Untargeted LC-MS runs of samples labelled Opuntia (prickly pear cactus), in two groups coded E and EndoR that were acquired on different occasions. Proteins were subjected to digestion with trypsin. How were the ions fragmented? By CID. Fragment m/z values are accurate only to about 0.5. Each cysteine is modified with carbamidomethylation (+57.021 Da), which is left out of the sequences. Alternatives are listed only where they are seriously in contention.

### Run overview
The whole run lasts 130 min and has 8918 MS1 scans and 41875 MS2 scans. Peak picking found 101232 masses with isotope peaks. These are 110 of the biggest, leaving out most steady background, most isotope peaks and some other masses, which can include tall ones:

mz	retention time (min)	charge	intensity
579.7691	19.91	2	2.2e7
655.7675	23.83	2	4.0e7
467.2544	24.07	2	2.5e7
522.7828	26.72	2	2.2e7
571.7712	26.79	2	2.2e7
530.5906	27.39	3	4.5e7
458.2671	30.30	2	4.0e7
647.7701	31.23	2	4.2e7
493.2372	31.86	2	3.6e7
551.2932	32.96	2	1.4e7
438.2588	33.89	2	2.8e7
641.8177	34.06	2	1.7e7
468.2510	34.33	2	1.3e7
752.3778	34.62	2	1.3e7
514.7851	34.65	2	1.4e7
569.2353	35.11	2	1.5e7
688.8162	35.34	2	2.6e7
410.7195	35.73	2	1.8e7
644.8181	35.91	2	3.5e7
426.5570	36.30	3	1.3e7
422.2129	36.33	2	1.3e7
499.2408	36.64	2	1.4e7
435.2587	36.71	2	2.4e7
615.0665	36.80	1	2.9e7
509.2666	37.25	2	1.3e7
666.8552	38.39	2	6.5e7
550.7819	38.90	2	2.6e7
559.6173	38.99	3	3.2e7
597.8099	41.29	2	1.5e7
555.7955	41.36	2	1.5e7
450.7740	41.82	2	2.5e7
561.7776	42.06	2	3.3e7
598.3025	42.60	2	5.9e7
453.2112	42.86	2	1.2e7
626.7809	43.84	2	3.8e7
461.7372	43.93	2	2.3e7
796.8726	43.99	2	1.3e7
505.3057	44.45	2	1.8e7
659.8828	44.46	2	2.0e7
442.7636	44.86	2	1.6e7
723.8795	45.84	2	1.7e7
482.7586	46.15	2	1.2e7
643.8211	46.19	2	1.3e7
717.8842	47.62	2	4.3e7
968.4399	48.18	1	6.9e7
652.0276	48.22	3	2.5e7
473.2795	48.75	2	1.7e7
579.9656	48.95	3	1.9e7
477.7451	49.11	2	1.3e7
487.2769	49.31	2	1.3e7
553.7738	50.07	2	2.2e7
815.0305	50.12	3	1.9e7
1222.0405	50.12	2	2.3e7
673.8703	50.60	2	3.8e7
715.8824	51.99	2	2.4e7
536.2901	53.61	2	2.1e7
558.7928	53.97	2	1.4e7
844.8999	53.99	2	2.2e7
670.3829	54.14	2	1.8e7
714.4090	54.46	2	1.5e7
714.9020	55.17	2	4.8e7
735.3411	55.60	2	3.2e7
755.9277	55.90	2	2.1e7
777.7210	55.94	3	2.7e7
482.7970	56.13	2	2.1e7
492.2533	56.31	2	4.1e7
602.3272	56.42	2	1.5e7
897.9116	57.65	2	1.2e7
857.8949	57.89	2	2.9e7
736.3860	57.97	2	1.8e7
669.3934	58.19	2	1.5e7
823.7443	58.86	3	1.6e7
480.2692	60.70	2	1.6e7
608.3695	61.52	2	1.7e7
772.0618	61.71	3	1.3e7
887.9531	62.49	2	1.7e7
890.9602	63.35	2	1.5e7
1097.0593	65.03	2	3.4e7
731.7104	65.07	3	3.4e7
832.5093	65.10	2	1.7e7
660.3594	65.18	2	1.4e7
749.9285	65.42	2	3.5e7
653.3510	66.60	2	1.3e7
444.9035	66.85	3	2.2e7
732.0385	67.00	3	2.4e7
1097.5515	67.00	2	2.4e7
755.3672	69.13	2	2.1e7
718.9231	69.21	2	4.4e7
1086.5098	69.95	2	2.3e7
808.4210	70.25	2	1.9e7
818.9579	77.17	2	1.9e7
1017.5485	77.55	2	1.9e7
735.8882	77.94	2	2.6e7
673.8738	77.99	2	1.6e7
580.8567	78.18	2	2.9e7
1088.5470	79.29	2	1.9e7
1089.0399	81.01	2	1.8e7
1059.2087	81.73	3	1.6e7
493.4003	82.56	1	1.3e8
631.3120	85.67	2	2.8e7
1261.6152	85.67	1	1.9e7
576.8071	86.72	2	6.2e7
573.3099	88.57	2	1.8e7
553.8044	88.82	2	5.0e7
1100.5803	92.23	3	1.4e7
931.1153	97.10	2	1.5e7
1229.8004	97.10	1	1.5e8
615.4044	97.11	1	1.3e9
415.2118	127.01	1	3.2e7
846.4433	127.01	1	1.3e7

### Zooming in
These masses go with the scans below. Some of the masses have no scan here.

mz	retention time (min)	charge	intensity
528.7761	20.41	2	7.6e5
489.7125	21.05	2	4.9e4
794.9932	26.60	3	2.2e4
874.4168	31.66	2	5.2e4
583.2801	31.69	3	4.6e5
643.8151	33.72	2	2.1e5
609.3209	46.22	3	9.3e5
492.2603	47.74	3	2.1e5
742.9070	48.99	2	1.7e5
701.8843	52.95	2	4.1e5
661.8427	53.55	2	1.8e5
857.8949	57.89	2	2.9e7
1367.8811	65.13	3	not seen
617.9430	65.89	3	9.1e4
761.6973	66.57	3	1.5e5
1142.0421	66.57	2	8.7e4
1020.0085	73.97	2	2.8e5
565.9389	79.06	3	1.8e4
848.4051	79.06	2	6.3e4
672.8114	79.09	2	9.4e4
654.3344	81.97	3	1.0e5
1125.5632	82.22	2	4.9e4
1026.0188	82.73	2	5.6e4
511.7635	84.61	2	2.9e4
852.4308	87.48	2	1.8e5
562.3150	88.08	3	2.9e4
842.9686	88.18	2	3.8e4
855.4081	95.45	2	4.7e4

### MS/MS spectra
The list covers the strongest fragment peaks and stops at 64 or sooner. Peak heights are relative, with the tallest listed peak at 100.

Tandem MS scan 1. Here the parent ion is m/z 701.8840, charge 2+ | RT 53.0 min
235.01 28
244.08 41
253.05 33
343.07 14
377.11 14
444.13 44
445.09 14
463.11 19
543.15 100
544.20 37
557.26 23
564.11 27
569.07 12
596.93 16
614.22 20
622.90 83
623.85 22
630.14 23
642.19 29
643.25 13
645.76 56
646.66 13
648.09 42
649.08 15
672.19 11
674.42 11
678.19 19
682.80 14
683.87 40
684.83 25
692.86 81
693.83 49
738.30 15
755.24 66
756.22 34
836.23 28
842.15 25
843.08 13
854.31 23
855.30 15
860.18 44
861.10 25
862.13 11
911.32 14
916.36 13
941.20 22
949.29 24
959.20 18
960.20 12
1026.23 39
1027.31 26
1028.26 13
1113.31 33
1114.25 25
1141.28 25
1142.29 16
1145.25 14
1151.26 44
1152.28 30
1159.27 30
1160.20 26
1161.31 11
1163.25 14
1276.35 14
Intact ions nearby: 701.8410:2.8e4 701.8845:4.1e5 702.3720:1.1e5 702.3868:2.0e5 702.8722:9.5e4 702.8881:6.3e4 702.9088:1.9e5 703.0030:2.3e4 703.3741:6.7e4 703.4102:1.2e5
Proposed peptides:
* ASMSN(deam)GVLVVTVPK	very high
Fragment assignments: 244.08 = y2 | 343.07 = y3 | 377.11 = b4 | 444.13 = y4 | 445.09 = y4 isotope | 543.15 = y5 | 544.20 = y5 isotope | 557.26 = y11(2+) | 622.90 = y12(2+) | 630.14 = b7-H2O | 642.19 = y6 | 643.25 = y6 isotope | 648.09 = b7 | 649.08 = b7 isotope | 692.86 = p-H2O(2+) | 738.30 = y7-NH3 | 755.24 = y7 | 756.22 = y7 isotope | 842.15 = b9-H2O | 843.08 = b9-H2O isotope | 854.31 = y8 | 855.30 = y8 isotope | 860.18 = b9 | 861.10 = b9 isotope | 911.32 = y9 | 941.20 = b10-H2O | 959.20 = b10 | 960.20 = b10 isotope | 1026.23 = y10 | 1027.31 = y10 isotope | 1113.31 = y11 | 1114.25 = y11 isotope | 1141.28 = b12-H2O | 1142.29 = b12-H2O isotope | 1159.27 = b12 | 1160.20 = b12 isotope

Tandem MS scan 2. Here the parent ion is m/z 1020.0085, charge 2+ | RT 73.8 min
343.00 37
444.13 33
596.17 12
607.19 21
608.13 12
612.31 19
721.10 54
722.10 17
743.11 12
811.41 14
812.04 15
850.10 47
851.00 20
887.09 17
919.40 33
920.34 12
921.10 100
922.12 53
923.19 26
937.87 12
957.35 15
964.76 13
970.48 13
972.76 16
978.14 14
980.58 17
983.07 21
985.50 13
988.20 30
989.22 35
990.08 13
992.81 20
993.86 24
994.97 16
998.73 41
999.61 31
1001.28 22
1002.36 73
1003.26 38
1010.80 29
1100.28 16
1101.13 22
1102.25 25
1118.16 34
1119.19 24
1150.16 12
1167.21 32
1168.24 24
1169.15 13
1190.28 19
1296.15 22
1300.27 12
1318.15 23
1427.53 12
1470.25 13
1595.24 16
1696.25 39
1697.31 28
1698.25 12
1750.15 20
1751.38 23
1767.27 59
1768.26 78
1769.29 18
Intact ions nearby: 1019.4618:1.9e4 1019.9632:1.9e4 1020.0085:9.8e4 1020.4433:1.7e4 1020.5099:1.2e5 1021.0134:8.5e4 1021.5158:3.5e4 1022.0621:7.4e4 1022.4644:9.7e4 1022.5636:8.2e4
Proposed peptides:
* LNSSVLEEFVAENYTAPR	very high
Fragment assignments: 343.00 = y3 | 444.13 = y4 | 596.17 = b6-H2O | 607.19 = y5 | 721.10 = y6 | 722.10 = y6 isotope | 743.11 = b7 | 850.10 = y7 | 851.00 = y7 isotope | 921.10 = y8 | 922.12 = y8 isotope | 1001.28 = b9-H2O | 1010.80 = p-H2O(2+) | 1100.28 = b10-H2O | 1118.16 = b10 | 1119.19 = b10 isotope | 1167.21 = y10 | 1168.24 = y10 isotope | 1296.15 = y11 | 1300.27 = b12-H2O

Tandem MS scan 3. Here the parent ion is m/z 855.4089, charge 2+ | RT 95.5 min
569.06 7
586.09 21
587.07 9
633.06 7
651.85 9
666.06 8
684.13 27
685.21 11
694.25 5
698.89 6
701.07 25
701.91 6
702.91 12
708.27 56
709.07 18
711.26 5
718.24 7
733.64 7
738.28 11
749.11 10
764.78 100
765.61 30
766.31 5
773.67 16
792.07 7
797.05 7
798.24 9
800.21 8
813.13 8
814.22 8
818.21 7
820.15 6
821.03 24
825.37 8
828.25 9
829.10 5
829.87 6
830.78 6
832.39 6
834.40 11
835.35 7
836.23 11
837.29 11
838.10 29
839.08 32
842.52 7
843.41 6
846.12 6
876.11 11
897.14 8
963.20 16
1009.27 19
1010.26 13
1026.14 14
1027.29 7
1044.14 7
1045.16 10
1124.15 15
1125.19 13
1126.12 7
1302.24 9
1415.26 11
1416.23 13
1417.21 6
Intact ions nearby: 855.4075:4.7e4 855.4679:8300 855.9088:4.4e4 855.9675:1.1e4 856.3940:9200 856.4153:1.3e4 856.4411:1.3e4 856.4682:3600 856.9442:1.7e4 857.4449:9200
Proposed peptides:
* WGENVDPVFEELLY	very high
Fragment assignments: 569.06 = b5-NH3 | 586.09 = b5 | 587.07 = b5 isotope | 666.06 = y5 | 684.13 = b6-NH3 | 685.21 = b6-NH3 isotope | 701.07 = b6 | 701.91 = b6 isotope | 798.24 = b7 | 813.13 = y6 | 897.14 = b8 | 1009.27 = y8 | 1010.26 = y8 isotope | 1044.14 = b9 | 1302.24 = b11

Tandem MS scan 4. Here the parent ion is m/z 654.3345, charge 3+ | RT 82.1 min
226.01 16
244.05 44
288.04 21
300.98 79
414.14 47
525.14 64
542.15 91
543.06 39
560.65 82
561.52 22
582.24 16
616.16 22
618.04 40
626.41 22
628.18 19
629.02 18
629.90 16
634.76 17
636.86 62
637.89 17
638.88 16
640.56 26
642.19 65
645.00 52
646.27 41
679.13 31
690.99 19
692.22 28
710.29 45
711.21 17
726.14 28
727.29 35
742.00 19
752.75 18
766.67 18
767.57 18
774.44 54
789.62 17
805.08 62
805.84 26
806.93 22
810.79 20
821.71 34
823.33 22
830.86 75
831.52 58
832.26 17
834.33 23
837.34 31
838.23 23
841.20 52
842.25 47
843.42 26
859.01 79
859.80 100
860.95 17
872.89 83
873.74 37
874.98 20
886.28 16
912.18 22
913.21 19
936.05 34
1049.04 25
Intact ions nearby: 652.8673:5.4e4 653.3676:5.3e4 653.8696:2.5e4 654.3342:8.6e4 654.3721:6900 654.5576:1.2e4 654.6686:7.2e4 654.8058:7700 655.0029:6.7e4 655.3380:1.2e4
Proposed peptides:
* SEAYDIQELADALQLGPK	very high
Fragment assignments: 226.01 = y2-H2O or b4(2+) | 244.05 = y2 | 288.04 = b3 | 300.98 = y3 | 414.14 = y4 | 525.14 = b9(2+) | 542.15 = y5 | 543.06 = y5 isotope | 560.65 = b10(2+) | 618.04 = b11(2+) | 642.19 = y12(2+) | 679.13 = b6 | 710.29 = b13(2+) | 774.44 = b14(2+) | 821.71 = b15-H2O(2+) | 823.33 = y8-H2O | 830.86 = b15(2+) | 837.34 = y15(2+) | 841.20 = y8 | 859.80 = b16(2+) | 872.89 = y16(2+)

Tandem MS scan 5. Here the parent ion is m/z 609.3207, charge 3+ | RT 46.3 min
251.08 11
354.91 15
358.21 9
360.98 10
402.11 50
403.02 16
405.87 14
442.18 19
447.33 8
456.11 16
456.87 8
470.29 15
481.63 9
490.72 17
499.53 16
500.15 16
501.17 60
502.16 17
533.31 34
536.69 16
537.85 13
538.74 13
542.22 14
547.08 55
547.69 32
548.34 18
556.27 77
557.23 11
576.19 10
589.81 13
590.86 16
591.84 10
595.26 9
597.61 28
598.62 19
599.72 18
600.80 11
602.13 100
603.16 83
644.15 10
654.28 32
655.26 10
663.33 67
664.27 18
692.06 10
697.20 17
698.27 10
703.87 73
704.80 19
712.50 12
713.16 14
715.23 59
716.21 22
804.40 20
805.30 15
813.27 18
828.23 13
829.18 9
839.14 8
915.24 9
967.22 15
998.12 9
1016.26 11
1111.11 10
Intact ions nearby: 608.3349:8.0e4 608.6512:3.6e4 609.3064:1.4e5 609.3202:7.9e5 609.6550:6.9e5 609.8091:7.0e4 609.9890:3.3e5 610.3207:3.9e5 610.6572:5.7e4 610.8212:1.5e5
Proposed peptides:
* SLCAEHNVSLLTVPSAK	high
Fragment assignments: 251.08 = y5(2+) | 358.21 = y7(2+) | 360.98 = b3 | 402.11 = y4 | 403.02 = y4 isotope | 456.11 = b8(2+) | 490.72 = b9-H2O(2+) | 501.17 = y5 | 502.16 = y5 isotope | 547.08 = b10-H2O(2+) | 556.27 = b10(2+) | 602.13 = y6 | 654.28 = b12-H2O(2+) | 663.33 = b12(2+) | 703.87 = b13-H2O(2+) | 715.23 = y7 | 716.21 = y7 isotope | 813.27 = y15(2+) | 828.23 = y8 | 915.24 = y9 | 998.12 = b9

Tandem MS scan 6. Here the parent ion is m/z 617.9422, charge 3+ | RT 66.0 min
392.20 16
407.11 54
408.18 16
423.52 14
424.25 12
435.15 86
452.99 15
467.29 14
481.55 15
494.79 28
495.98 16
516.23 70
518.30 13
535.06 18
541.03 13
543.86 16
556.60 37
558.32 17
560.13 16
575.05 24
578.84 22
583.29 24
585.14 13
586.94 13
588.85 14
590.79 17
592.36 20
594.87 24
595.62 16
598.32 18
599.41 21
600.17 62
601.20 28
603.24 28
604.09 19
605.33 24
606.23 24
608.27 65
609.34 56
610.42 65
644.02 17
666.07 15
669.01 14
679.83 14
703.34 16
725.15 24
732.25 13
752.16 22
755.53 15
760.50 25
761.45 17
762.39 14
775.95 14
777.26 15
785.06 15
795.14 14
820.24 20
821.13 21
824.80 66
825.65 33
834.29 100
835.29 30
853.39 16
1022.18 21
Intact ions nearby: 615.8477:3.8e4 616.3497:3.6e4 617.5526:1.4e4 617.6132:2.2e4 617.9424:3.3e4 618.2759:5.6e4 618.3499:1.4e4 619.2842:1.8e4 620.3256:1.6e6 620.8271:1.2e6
Proposed peptides: unknown

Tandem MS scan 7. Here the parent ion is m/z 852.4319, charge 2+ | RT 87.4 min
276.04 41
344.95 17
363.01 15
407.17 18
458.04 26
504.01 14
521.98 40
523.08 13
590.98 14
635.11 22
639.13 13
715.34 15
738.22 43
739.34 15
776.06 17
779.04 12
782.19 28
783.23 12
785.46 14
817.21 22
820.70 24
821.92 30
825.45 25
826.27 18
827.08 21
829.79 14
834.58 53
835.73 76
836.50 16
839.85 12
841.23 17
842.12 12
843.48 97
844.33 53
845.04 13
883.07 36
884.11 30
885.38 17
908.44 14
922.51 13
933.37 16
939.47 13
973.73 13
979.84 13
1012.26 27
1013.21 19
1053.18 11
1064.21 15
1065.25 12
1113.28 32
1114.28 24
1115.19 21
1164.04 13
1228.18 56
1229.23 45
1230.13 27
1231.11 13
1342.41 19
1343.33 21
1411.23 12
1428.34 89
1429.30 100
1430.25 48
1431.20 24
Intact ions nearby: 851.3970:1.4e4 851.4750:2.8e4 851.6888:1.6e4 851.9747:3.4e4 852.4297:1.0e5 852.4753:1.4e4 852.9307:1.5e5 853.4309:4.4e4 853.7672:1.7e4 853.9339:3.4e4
Proposed peptides:
* FQSIDTETFLDFLK	very high
Fragment assignments: 276.04 = b2 | 344.95 = b3-H2O | 363.01 = b3 | 407.17 = y3 | 458.04 = b4-H2O | 504.01 = y4-H2O | 521.98 = y4 | 523.08 = y4 isotope | 590.98 = b5 | 635.11 = y5 | 782.19 = y6 | 783.23 = y6 isotope | 843.48 = p-H2O(2+) | 883.07 = y7 | 1012.26 = y8 | 1013.21 = y8 isotope | 1113.28 = y9 | 1114.28 = y9 isotope | 1228.18 = y10 | 1229.23 = y10 isotope | 1428.34 = y12

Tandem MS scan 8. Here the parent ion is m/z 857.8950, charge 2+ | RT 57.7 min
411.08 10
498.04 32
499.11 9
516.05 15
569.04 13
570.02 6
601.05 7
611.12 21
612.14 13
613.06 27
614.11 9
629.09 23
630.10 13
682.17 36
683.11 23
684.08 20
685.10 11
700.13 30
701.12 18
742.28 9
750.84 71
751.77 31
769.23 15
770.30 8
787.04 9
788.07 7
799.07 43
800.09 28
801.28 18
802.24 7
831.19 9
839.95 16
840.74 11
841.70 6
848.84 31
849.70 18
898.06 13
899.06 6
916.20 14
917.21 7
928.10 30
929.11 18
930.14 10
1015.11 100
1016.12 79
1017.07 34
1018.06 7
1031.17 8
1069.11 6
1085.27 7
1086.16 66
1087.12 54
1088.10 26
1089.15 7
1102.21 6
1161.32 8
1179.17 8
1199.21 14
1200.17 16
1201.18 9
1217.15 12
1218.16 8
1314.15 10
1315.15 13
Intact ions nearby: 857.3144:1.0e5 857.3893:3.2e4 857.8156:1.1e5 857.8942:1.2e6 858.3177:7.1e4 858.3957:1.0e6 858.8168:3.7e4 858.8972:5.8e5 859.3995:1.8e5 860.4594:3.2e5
Proposed peptides:
* LTWDLASEDADSYTK	very high
Fragment assignments: 411.08 = y3 | 498.04 = y4 | 499.11 = y4 isotope | 516.05 = b4 | 601.05 = a5 | 611.12 = b5-H2O | 613.06 = y5 | 614.11 = y5 isotope | 629.09 = b5 | 682.17 = b6-H2O | 684.08 = y6 | 685.10 = y6 isotope | 700.13 = b6 | 701.12 = b6 isotope | 750.84 = y13(2+) | 769.23 = b7-H2O | 770.30 = b7-H2O isotope | 787.04 = b7 | 799.07 = y7 | 800.09 = y7 isotope | 848.84 = p-H2O(2+) | 916.20 = b8 | 917.21 = b8 isotope | 928.10 = y8 | 929.11 = y8 isotope | 1015.11 = y9 | 1016.12 = y9 isotope | 1031.17 = b9 | 1069.11 = y10-NH3 | 1085.27 = b10-NH3 | 1086.16 = y10 | 1087.12 = y10 isotope | 1102.21 = b10 | 1199.21 = y11 or b11-H2O

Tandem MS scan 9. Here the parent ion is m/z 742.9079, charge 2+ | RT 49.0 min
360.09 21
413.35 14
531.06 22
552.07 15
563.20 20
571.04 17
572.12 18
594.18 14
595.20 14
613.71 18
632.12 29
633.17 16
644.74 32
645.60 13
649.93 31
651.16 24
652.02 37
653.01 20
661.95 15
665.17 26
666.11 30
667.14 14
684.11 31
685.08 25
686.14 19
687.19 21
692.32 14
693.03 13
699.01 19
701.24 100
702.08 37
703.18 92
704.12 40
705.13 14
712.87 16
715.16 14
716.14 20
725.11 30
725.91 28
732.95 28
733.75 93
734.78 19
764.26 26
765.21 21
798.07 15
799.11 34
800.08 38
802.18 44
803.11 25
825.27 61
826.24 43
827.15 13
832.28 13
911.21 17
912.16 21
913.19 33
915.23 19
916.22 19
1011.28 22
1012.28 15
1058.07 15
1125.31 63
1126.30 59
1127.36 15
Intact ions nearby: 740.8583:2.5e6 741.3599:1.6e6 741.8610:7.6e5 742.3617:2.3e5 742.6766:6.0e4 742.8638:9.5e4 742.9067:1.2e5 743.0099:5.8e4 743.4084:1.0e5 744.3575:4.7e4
Proposed peptides:
* SGNTPILVATDVAAR	very high
Fragment assignments: 360.09 = b4 | 531.06 = y5 | 552.07 = b6-H2O | 563.20 = y11(2+) | 613.71 = y12(2+) | 632.12 = y6 | 633.17 = y6 isotope | 665.17 = b7-H2O | 666.11 = b7-NH3 | 667.14 = b7-NH3 isotope | 703.18 = y7 | 704.12 = y7 isotope | 733.75 = p-H2O(2+) | 764.26 = b8-H2O | 802.18 = y8 | 803.11 = y8 isotope | 915.23 = y9 | 1125.31 = y11

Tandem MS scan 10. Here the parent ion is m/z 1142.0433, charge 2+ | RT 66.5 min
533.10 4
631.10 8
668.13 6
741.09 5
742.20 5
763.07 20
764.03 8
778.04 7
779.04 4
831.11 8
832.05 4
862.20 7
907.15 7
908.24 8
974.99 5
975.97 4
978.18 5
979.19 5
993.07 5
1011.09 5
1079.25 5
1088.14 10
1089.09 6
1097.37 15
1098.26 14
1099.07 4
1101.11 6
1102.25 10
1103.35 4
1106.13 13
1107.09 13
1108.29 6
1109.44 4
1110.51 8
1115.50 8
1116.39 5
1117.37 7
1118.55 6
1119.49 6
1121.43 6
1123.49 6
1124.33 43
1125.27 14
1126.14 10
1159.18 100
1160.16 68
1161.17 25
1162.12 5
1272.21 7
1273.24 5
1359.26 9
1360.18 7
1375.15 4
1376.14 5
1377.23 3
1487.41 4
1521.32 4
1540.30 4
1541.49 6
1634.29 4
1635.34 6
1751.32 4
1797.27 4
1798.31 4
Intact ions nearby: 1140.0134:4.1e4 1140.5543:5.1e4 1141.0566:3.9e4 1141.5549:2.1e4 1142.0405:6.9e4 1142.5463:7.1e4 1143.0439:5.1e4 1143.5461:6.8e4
Proposed peptides:
* EQDIYFQSIPEAVTETEQR	high
Fragment assignments: 533.10 = y4 | 631.10 = b5-H2O | 763.07 = y6 | 764.03 = y6 isotope | 778.04 = b6-H2O | 862.20 = y7 | 907.15 = b7-NH3 | 1011.09 = b8 | 1106.13 = b9-H2O | 1124.33 = b9 | 1125.27 = b9 isotope | 1159.18 = y10 | 1160.16 = y10 isotope | 1359.26 = y12 | 1360.18 = y12 isotope | 1487.41 = y13

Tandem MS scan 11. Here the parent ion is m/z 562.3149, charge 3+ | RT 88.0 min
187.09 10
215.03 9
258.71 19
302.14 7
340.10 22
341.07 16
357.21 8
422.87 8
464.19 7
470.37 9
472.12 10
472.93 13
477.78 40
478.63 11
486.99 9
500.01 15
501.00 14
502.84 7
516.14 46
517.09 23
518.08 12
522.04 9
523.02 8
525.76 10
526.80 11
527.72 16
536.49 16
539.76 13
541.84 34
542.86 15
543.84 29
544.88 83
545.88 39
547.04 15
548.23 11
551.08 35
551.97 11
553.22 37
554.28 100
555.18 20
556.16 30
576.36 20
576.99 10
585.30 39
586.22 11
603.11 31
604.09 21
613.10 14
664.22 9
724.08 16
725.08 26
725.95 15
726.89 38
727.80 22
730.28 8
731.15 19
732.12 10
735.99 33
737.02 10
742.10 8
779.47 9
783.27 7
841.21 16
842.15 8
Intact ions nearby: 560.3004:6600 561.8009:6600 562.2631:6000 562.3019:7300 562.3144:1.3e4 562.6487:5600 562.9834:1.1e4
Proposed peptides:
* TLGDLIEVLQSPPFR	very high
Fragment assignments: 215.03 = b2 | 258.71 = y4(2+) | 302.14 = y5(2+) | 422.87 = y7(2+) | 472.12 = y8(2+) or a5 | 477.78 = b9(2+) | 500.01 = b5 | 516.14 = y4 | 541.84 = b10(2+) | 585.30 = b11(2+) | 603.11 = y5 | 613.10 = b6 | 731.15 = y6 | 732.12 = y6 isotope | 735.99 = y13(2+) | 742.10 = b7 | 783.27 = y14-H2O(2+) | 841.21 = b8 | 842.15 = b8 isotope

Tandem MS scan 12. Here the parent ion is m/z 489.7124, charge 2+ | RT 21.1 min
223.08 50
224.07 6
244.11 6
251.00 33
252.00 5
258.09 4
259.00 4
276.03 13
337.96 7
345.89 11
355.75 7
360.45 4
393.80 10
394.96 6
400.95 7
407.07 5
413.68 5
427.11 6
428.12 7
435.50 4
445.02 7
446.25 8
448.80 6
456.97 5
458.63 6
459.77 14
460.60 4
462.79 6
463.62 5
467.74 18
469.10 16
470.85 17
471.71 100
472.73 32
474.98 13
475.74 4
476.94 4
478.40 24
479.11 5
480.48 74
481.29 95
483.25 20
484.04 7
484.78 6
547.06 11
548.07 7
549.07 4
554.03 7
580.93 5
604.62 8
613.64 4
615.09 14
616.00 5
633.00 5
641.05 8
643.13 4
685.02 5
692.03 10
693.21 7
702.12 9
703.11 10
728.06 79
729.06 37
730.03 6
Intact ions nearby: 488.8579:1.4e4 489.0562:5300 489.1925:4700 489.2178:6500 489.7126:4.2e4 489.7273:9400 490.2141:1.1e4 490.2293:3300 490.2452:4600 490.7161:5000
Proposed peptides:
* SYSSYDTR	high
Fragment assignments: 223.08 = a2 | 251.00 = b2 | 258.09 = y2-H2O | 259.00 = y2-NH3 | 276.03 = y2 | 337.96 = b3 | 407.07 = b4-H2O | 480.48 = p-H2O(2+) | 703.11 = b6 | 728.06 = y6 | 729.06 = y6 isotope

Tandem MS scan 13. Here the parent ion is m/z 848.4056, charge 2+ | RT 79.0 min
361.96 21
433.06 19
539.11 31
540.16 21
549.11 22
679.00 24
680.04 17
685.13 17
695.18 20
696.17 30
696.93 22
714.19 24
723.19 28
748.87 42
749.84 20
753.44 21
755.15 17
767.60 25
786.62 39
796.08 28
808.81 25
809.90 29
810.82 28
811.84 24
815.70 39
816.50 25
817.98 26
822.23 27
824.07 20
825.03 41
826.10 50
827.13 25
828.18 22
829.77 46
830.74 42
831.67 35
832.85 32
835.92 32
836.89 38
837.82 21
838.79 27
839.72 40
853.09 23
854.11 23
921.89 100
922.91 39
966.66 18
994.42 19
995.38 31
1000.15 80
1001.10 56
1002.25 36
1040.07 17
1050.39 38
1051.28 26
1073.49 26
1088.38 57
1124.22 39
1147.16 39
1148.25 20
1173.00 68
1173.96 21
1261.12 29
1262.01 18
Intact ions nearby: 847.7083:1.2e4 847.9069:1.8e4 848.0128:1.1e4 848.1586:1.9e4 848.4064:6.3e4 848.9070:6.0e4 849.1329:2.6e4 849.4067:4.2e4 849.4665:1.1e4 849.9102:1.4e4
Proposed peptides:
* YSLANFFGTFDASQK	very high
Fragment assignments: 361.96 = y3 | 433.06 = y4 | 549.11 = b5 | 679.00 = b6-NH3 | 695.18 = y6 | 696.17 = b6 | 723.19 = y13(2+) | 796.08 = y7 | 853.09 = y8 | 1000.15 = y9 | 1147.16 = y10 | 1261.12 = y11 | 1262.01 = y11 isotope

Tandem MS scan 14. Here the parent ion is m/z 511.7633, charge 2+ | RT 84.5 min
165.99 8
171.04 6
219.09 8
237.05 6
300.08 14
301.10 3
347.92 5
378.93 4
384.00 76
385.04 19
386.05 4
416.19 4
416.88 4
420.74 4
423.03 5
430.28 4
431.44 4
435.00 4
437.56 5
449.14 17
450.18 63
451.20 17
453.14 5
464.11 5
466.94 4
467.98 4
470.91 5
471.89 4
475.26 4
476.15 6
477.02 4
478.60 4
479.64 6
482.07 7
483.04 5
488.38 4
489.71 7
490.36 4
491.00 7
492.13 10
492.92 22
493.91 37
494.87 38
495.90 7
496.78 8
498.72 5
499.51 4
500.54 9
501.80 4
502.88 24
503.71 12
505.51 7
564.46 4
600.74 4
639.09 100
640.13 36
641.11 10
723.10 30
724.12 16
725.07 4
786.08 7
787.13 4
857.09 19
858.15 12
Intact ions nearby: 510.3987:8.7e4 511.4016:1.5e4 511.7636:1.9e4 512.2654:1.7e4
Proposed peptides:
* GLEPIEFAF	high
Fragment assignments: 165.99 = y1 | 171.04 = b2 | 237.05 = y2 | 300.08 = b3 | 378.93 = b4-H2O | 384.00 = y3 | 385.04 = y3 isotope | 492.13 = b5-H2O | 502.88 = p-H2O(2+) | 639.09 = b6 | 640.13 = b6 isotope | 723.10 = y6 | 724.12 = y6 isotope | 786.08 = b7 | 787.13 = b7 isotope | 857.09 = b8 | 858.15 = b8 isotope

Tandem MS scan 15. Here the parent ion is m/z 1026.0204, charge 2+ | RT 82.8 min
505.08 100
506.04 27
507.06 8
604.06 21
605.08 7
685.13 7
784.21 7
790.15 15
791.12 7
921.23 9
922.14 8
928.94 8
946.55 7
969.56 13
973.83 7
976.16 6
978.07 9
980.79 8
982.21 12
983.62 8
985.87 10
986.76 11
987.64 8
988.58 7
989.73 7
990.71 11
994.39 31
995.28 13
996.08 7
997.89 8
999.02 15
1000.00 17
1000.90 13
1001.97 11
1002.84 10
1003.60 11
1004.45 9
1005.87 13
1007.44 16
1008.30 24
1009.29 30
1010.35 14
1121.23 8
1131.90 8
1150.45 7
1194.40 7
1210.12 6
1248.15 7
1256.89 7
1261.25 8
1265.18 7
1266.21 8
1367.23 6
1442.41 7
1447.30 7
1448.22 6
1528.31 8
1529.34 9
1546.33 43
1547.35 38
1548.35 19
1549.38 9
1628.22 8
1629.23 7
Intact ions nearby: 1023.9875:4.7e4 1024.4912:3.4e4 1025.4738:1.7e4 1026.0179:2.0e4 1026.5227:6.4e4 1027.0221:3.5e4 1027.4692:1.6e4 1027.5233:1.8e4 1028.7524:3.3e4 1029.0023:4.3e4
Proposed peptides:
* IPLVFDTGSSLMWVPCTK	very high
Fragment assignments: 505.08 = y4 | 506.04 = y4 isotope | 604.06 = y5 | 605.08 = y5 isotope | 685.13 = b6 | 790.15 = y6 | 791.12 = y6 isotope | 921.23 = y7 | 969.56 = y17(2+) | 1121.23 = y9 | 1546.33 = b14 | 1547.35 = b14 isotope

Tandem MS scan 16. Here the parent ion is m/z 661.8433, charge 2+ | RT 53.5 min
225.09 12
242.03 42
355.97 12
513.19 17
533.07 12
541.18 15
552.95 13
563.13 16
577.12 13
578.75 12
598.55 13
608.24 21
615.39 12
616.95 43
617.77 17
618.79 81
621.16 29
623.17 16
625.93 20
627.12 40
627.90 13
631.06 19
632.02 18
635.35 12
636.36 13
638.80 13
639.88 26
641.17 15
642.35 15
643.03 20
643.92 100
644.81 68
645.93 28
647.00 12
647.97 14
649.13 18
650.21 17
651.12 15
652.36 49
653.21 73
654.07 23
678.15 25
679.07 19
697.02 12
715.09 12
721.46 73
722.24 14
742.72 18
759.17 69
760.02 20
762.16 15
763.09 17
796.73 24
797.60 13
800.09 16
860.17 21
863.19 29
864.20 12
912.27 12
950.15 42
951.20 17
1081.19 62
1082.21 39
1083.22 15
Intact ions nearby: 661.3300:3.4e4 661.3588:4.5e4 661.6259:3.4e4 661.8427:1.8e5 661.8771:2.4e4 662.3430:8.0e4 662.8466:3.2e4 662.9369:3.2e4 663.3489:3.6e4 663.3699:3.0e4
Proposed peptides:
* LQMSTTPFLER	high
Fragment assignments: 242.03 = b2 | 355.97 = b3-NH3 | 541.18 = y9(2+) | 652.36 = p-H2O(2+) | 759.17 = b7 | 760.02 = b7 isotope | 762.16 = y6 | 863.19 = y7 | 864.20 = y7 isotope | 950.15 = y8 | 951.20 = y8 isotope | 1081.19 = y9 | 1082.21 = y9 isotope

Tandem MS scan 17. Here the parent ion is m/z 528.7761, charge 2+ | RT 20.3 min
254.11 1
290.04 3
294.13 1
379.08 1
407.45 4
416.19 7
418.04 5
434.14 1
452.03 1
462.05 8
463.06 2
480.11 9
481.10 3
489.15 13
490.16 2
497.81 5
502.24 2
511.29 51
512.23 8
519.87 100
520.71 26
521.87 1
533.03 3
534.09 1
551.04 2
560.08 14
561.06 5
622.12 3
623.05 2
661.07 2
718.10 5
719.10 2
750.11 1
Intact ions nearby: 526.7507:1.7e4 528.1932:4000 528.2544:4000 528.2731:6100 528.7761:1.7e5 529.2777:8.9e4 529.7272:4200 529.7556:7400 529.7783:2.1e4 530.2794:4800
Proposed peptides:
* QPLGTAAQDR	very high
Fragment assignments: 290.04 = y2 | 416.19 = y8(2+) | 418.04 = y3 | 480.11 = b5-NH3 | 481.10 = b5-NH3 isotope | 489.15 = y4 | 490.16 = y4 isotope | 519.87 = p-H2O(2+) | 560.08 = y5 | 561.06 = y5 isotope | 622.12 = b7-NH3 | 623.05 = b7-NH3 isotope | 661.07 = y6 | 718.10 = y7 | 719.10 = y7 isotope

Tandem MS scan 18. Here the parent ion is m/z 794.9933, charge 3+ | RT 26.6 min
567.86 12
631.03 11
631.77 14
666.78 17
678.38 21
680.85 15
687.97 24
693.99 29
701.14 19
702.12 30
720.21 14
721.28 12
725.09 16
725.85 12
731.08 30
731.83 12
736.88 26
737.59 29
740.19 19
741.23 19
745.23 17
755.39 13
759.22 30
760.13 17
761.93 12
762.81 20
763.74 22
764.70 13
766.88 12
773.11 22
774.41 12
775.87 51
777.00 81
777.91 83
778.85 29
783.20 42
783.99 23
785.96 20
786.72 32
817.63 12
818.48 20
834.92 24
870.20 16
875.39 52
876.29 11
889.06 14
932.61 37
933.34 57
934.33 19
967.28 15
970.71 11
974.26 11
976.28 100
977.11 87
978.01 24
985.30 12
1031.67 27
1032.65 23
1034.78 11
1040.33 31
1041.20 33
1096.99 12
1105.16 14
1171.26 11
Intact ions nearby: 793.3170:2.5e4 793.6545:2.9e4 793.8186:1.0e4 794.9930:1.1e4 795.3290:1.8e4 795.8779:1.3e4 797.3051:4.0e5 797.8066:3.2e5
Proposed peptides:
* SSEQSDDCNVEECAPDKEVGK	very high
Fragment assignments: 680.85 = y12(2+) | 875.39 = y15(2+) | 933.34 = y16(2+) | 976.28 = b17(2+) or y17(2+) | 1040.33 = y18(2+) | 1041.20 = b18(2+) | 1105.16 = y19(2+)

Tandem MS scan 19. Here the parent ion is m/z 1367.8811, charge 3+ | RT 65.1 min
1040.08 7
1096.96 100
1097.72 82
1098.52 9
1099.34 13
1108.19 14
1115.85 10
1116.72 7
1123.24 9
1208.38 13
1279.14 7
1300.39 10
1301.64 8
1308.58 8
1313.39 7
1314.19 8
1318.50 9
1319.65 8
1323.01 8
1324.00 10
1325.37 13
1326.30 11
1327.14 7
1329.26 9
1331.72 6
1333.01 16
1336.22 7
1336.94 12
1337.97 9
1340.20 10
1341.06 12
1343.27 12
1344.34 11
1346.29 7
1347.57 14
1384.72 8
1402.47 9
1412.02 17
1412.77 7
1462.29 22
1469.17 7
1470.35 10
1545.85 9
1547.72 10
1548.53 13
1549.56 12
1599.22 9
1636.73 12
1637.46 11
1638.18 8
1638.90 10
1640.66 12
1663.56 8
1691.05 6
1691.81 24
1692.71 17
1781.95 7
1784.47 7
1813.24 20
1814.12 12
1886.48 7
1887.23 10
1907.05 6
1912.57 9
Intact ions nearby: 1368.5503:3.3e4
Proposed peptides:
* SLGAFGWGEEEDGDEKEEATYDEEEEEEEEDVYEK isolated at M+1	high
Fragment assignments: 1208.38 = b22(2+) | 1402.47 = b25(2+) | 1412.02 = y23(2+) | 1691.81 = y28(2+) | 1813.24 = y30(2+)

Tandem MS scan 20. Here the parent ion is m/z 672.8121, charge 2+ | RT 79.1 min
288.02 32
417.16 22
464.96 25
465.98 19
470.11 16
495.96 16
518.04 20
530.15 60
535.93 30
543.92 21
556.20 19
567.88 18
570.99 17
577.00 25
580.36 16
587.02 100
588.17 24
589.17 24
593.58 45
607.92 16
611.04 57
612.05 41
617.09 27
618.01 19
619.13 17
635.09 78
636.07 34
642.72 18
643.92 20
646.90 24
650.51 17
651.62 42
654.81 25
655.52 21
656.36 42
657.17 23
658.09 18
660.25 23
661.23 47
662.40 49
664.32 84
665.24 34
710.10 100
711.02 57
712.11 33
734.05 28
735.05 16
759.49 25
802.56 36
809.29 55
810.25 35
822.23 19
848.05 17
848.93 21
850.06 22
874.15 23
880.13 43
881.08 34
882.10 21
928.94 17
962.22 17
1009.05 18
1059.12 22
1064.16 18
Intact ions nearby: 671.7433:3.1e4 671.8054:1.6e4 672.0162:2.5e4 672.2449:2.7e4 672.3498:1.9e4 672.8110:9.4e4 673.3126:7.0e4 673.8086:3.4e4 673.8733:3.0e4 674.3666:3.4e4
Proposed peptides:
* N(deam)GYEAVVDMFAK	high
Fragment assignments: 464.96 = b4 | 495.96 = y4 | 518.04 = b5-H2O | 535.93 = b5 | 587.02 = y10(2+) | 611.04 = y5 | 617.09 = b6-H2O | 635.09 = b6 | 636.07 = b6 isotope | 710.10 = y6 | 711.02 = y6 isotope | 734.05 = b7 | 735.05 = b7 isotope | 809.29 = y7 | 810.25 = y7 isotope | 880.13 = y8 | 962.22 = b9-H2O

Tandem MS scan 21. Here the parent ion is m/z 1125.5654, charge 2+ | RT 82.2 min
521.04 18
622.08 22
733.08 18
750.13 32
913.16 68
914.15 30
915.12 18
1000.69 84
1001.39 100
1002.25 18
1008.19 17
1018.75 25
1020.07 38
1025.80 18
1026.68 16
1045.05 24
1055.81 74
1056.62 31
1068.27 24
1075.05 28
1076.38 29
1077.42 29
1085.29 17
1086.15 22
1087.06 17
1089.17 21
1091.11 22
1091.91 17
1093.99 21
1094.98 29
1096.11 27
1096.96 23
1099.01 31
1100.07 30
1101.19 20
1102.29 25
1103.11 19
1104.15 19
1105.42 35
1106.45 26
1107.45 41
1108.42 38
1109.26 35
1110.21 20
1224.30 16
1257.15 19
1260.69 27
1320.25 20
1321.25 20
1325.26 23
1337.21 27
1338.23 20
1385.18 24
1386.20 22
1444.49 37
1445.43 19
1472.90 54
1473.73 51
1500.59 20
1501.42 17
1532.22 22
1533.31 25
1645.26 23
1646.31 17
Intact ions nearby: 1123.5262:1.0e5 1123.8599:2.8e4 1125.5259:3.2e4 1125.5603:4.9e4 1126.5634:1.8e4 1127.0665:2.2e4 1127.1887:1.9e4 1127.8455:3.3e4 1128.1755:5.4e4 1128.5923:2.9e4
Proposed peptides:
* YISGAILFEETLYQTTTDGK	low
Fragment assignments: 521.04 = y5 | 622.08 = y6 | 733.08 = y7-NH3 | 750.13 = y7 | 913.16 = y8 | 914.15 = y8 isotope | 1105.42 = b10-H2O | 1106.45 = b10-H2O isotope | 1224.30 = b11 | 1500.59 = b13 | 1501.42 = b13 isotope

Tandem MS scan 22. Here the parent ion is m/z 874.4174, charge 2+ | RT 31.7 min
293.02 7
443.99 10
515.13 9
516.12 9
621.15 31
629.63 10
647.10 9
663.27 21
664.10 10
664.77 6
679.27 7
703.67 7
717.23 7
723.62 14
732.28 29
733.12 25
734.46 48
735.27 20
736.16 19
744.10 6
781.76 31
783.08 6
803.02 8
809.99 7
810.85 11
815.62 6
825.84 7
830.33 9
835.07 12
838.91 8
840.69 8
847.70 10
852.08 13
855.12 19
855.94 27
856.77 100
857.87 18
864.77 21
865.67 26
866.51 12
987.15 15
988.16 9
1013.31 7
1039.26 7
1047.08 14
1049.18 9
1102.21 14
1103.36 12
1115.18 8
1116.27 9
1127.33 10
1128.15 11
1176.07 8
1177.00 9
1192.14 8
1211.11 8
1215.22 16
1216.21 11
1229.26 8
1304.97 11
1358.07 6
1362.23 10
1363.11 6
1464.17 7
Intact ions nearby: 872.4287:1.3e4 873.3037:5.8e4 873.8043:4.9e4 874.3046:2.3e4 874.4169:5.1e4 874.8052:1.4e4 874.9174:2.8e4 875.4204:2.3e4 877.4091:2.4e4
Proposed peptides:
* NAVTFIDNHDTGSTQK	very high
Fragment assignments: 515.13 = b5-H2O | 621.15 = y6 | 732.28 = y13(2+) | 744.10 = b7-NH3 | 781.76 = y14(2+) | 855.12 = y8-H2O | 987.15 = y9 | 988.16 = y9 isotope | 1102.21 = y10 | 1103.36 = y10 isotope | 1127.33 = b10 | 1215.22 = y11 | 1216.21 = y11 isotope | 1362.23 = y12 | 1363.11 = y12 isotope

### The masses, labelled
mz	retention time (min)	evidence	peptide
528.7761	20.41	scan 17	QPLGTAAQDR
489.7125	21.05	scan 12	SYSSYDTR
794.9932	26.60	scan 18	SSEQSDDCNVEECAPDKEVGK
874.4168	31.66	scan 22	NAVTFIDNHDTGSTQK
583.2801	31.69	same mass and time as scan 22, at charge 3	NAVTFIDNHDTGSTQK
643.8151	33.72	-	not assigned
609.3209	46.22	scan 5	SLCAEHNVSLLTVPSAK
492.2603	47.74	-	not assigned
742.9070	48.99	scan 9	SGNTPILVATDVAAR
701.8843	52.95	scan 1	ASMSN(deam)GVLVVTVPK
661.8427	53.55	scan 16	LQMSTTPFLER
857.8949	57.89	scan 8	LTWDLASEDADSYTK
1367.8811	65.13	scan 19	SLGAFGWGEEEDGDEKEEATYDEEEEEEEEDVYEK isolated at M+1
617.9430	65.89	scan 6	not assigned
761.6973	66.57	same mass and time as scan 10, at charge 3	EQDIYFQSIPEAVTETEQR
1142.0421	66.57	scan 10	EQDIYFQSIPEAVTETEQR
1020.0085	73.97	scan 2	LNSSVLEEFVAENYTAPR
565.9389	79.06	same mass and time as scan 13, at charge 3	YSLANFFGTFDASQK
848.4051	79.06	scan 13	YSLANFFGTFDASQK
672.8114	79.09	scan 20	N(deam)GYEAVVDMFAK
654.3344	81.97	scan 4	SEAYDIQELADALQLGPK
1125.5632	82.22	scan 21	YISGAILFEETLYQTTTDGK (only a guess)
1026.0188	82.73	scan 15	IPLVFDTGSSLMWVPCTK
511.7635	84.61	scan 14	GLEPIEFAF
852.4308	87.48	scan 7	FQSIDTETFLDFLK
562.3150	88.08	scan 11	TLGDLIEVLQSPPFR
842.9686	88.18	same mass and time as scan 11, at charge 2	TLGDLIEVLQSPPFR
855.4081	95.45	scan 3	WGENVDPVFEELLY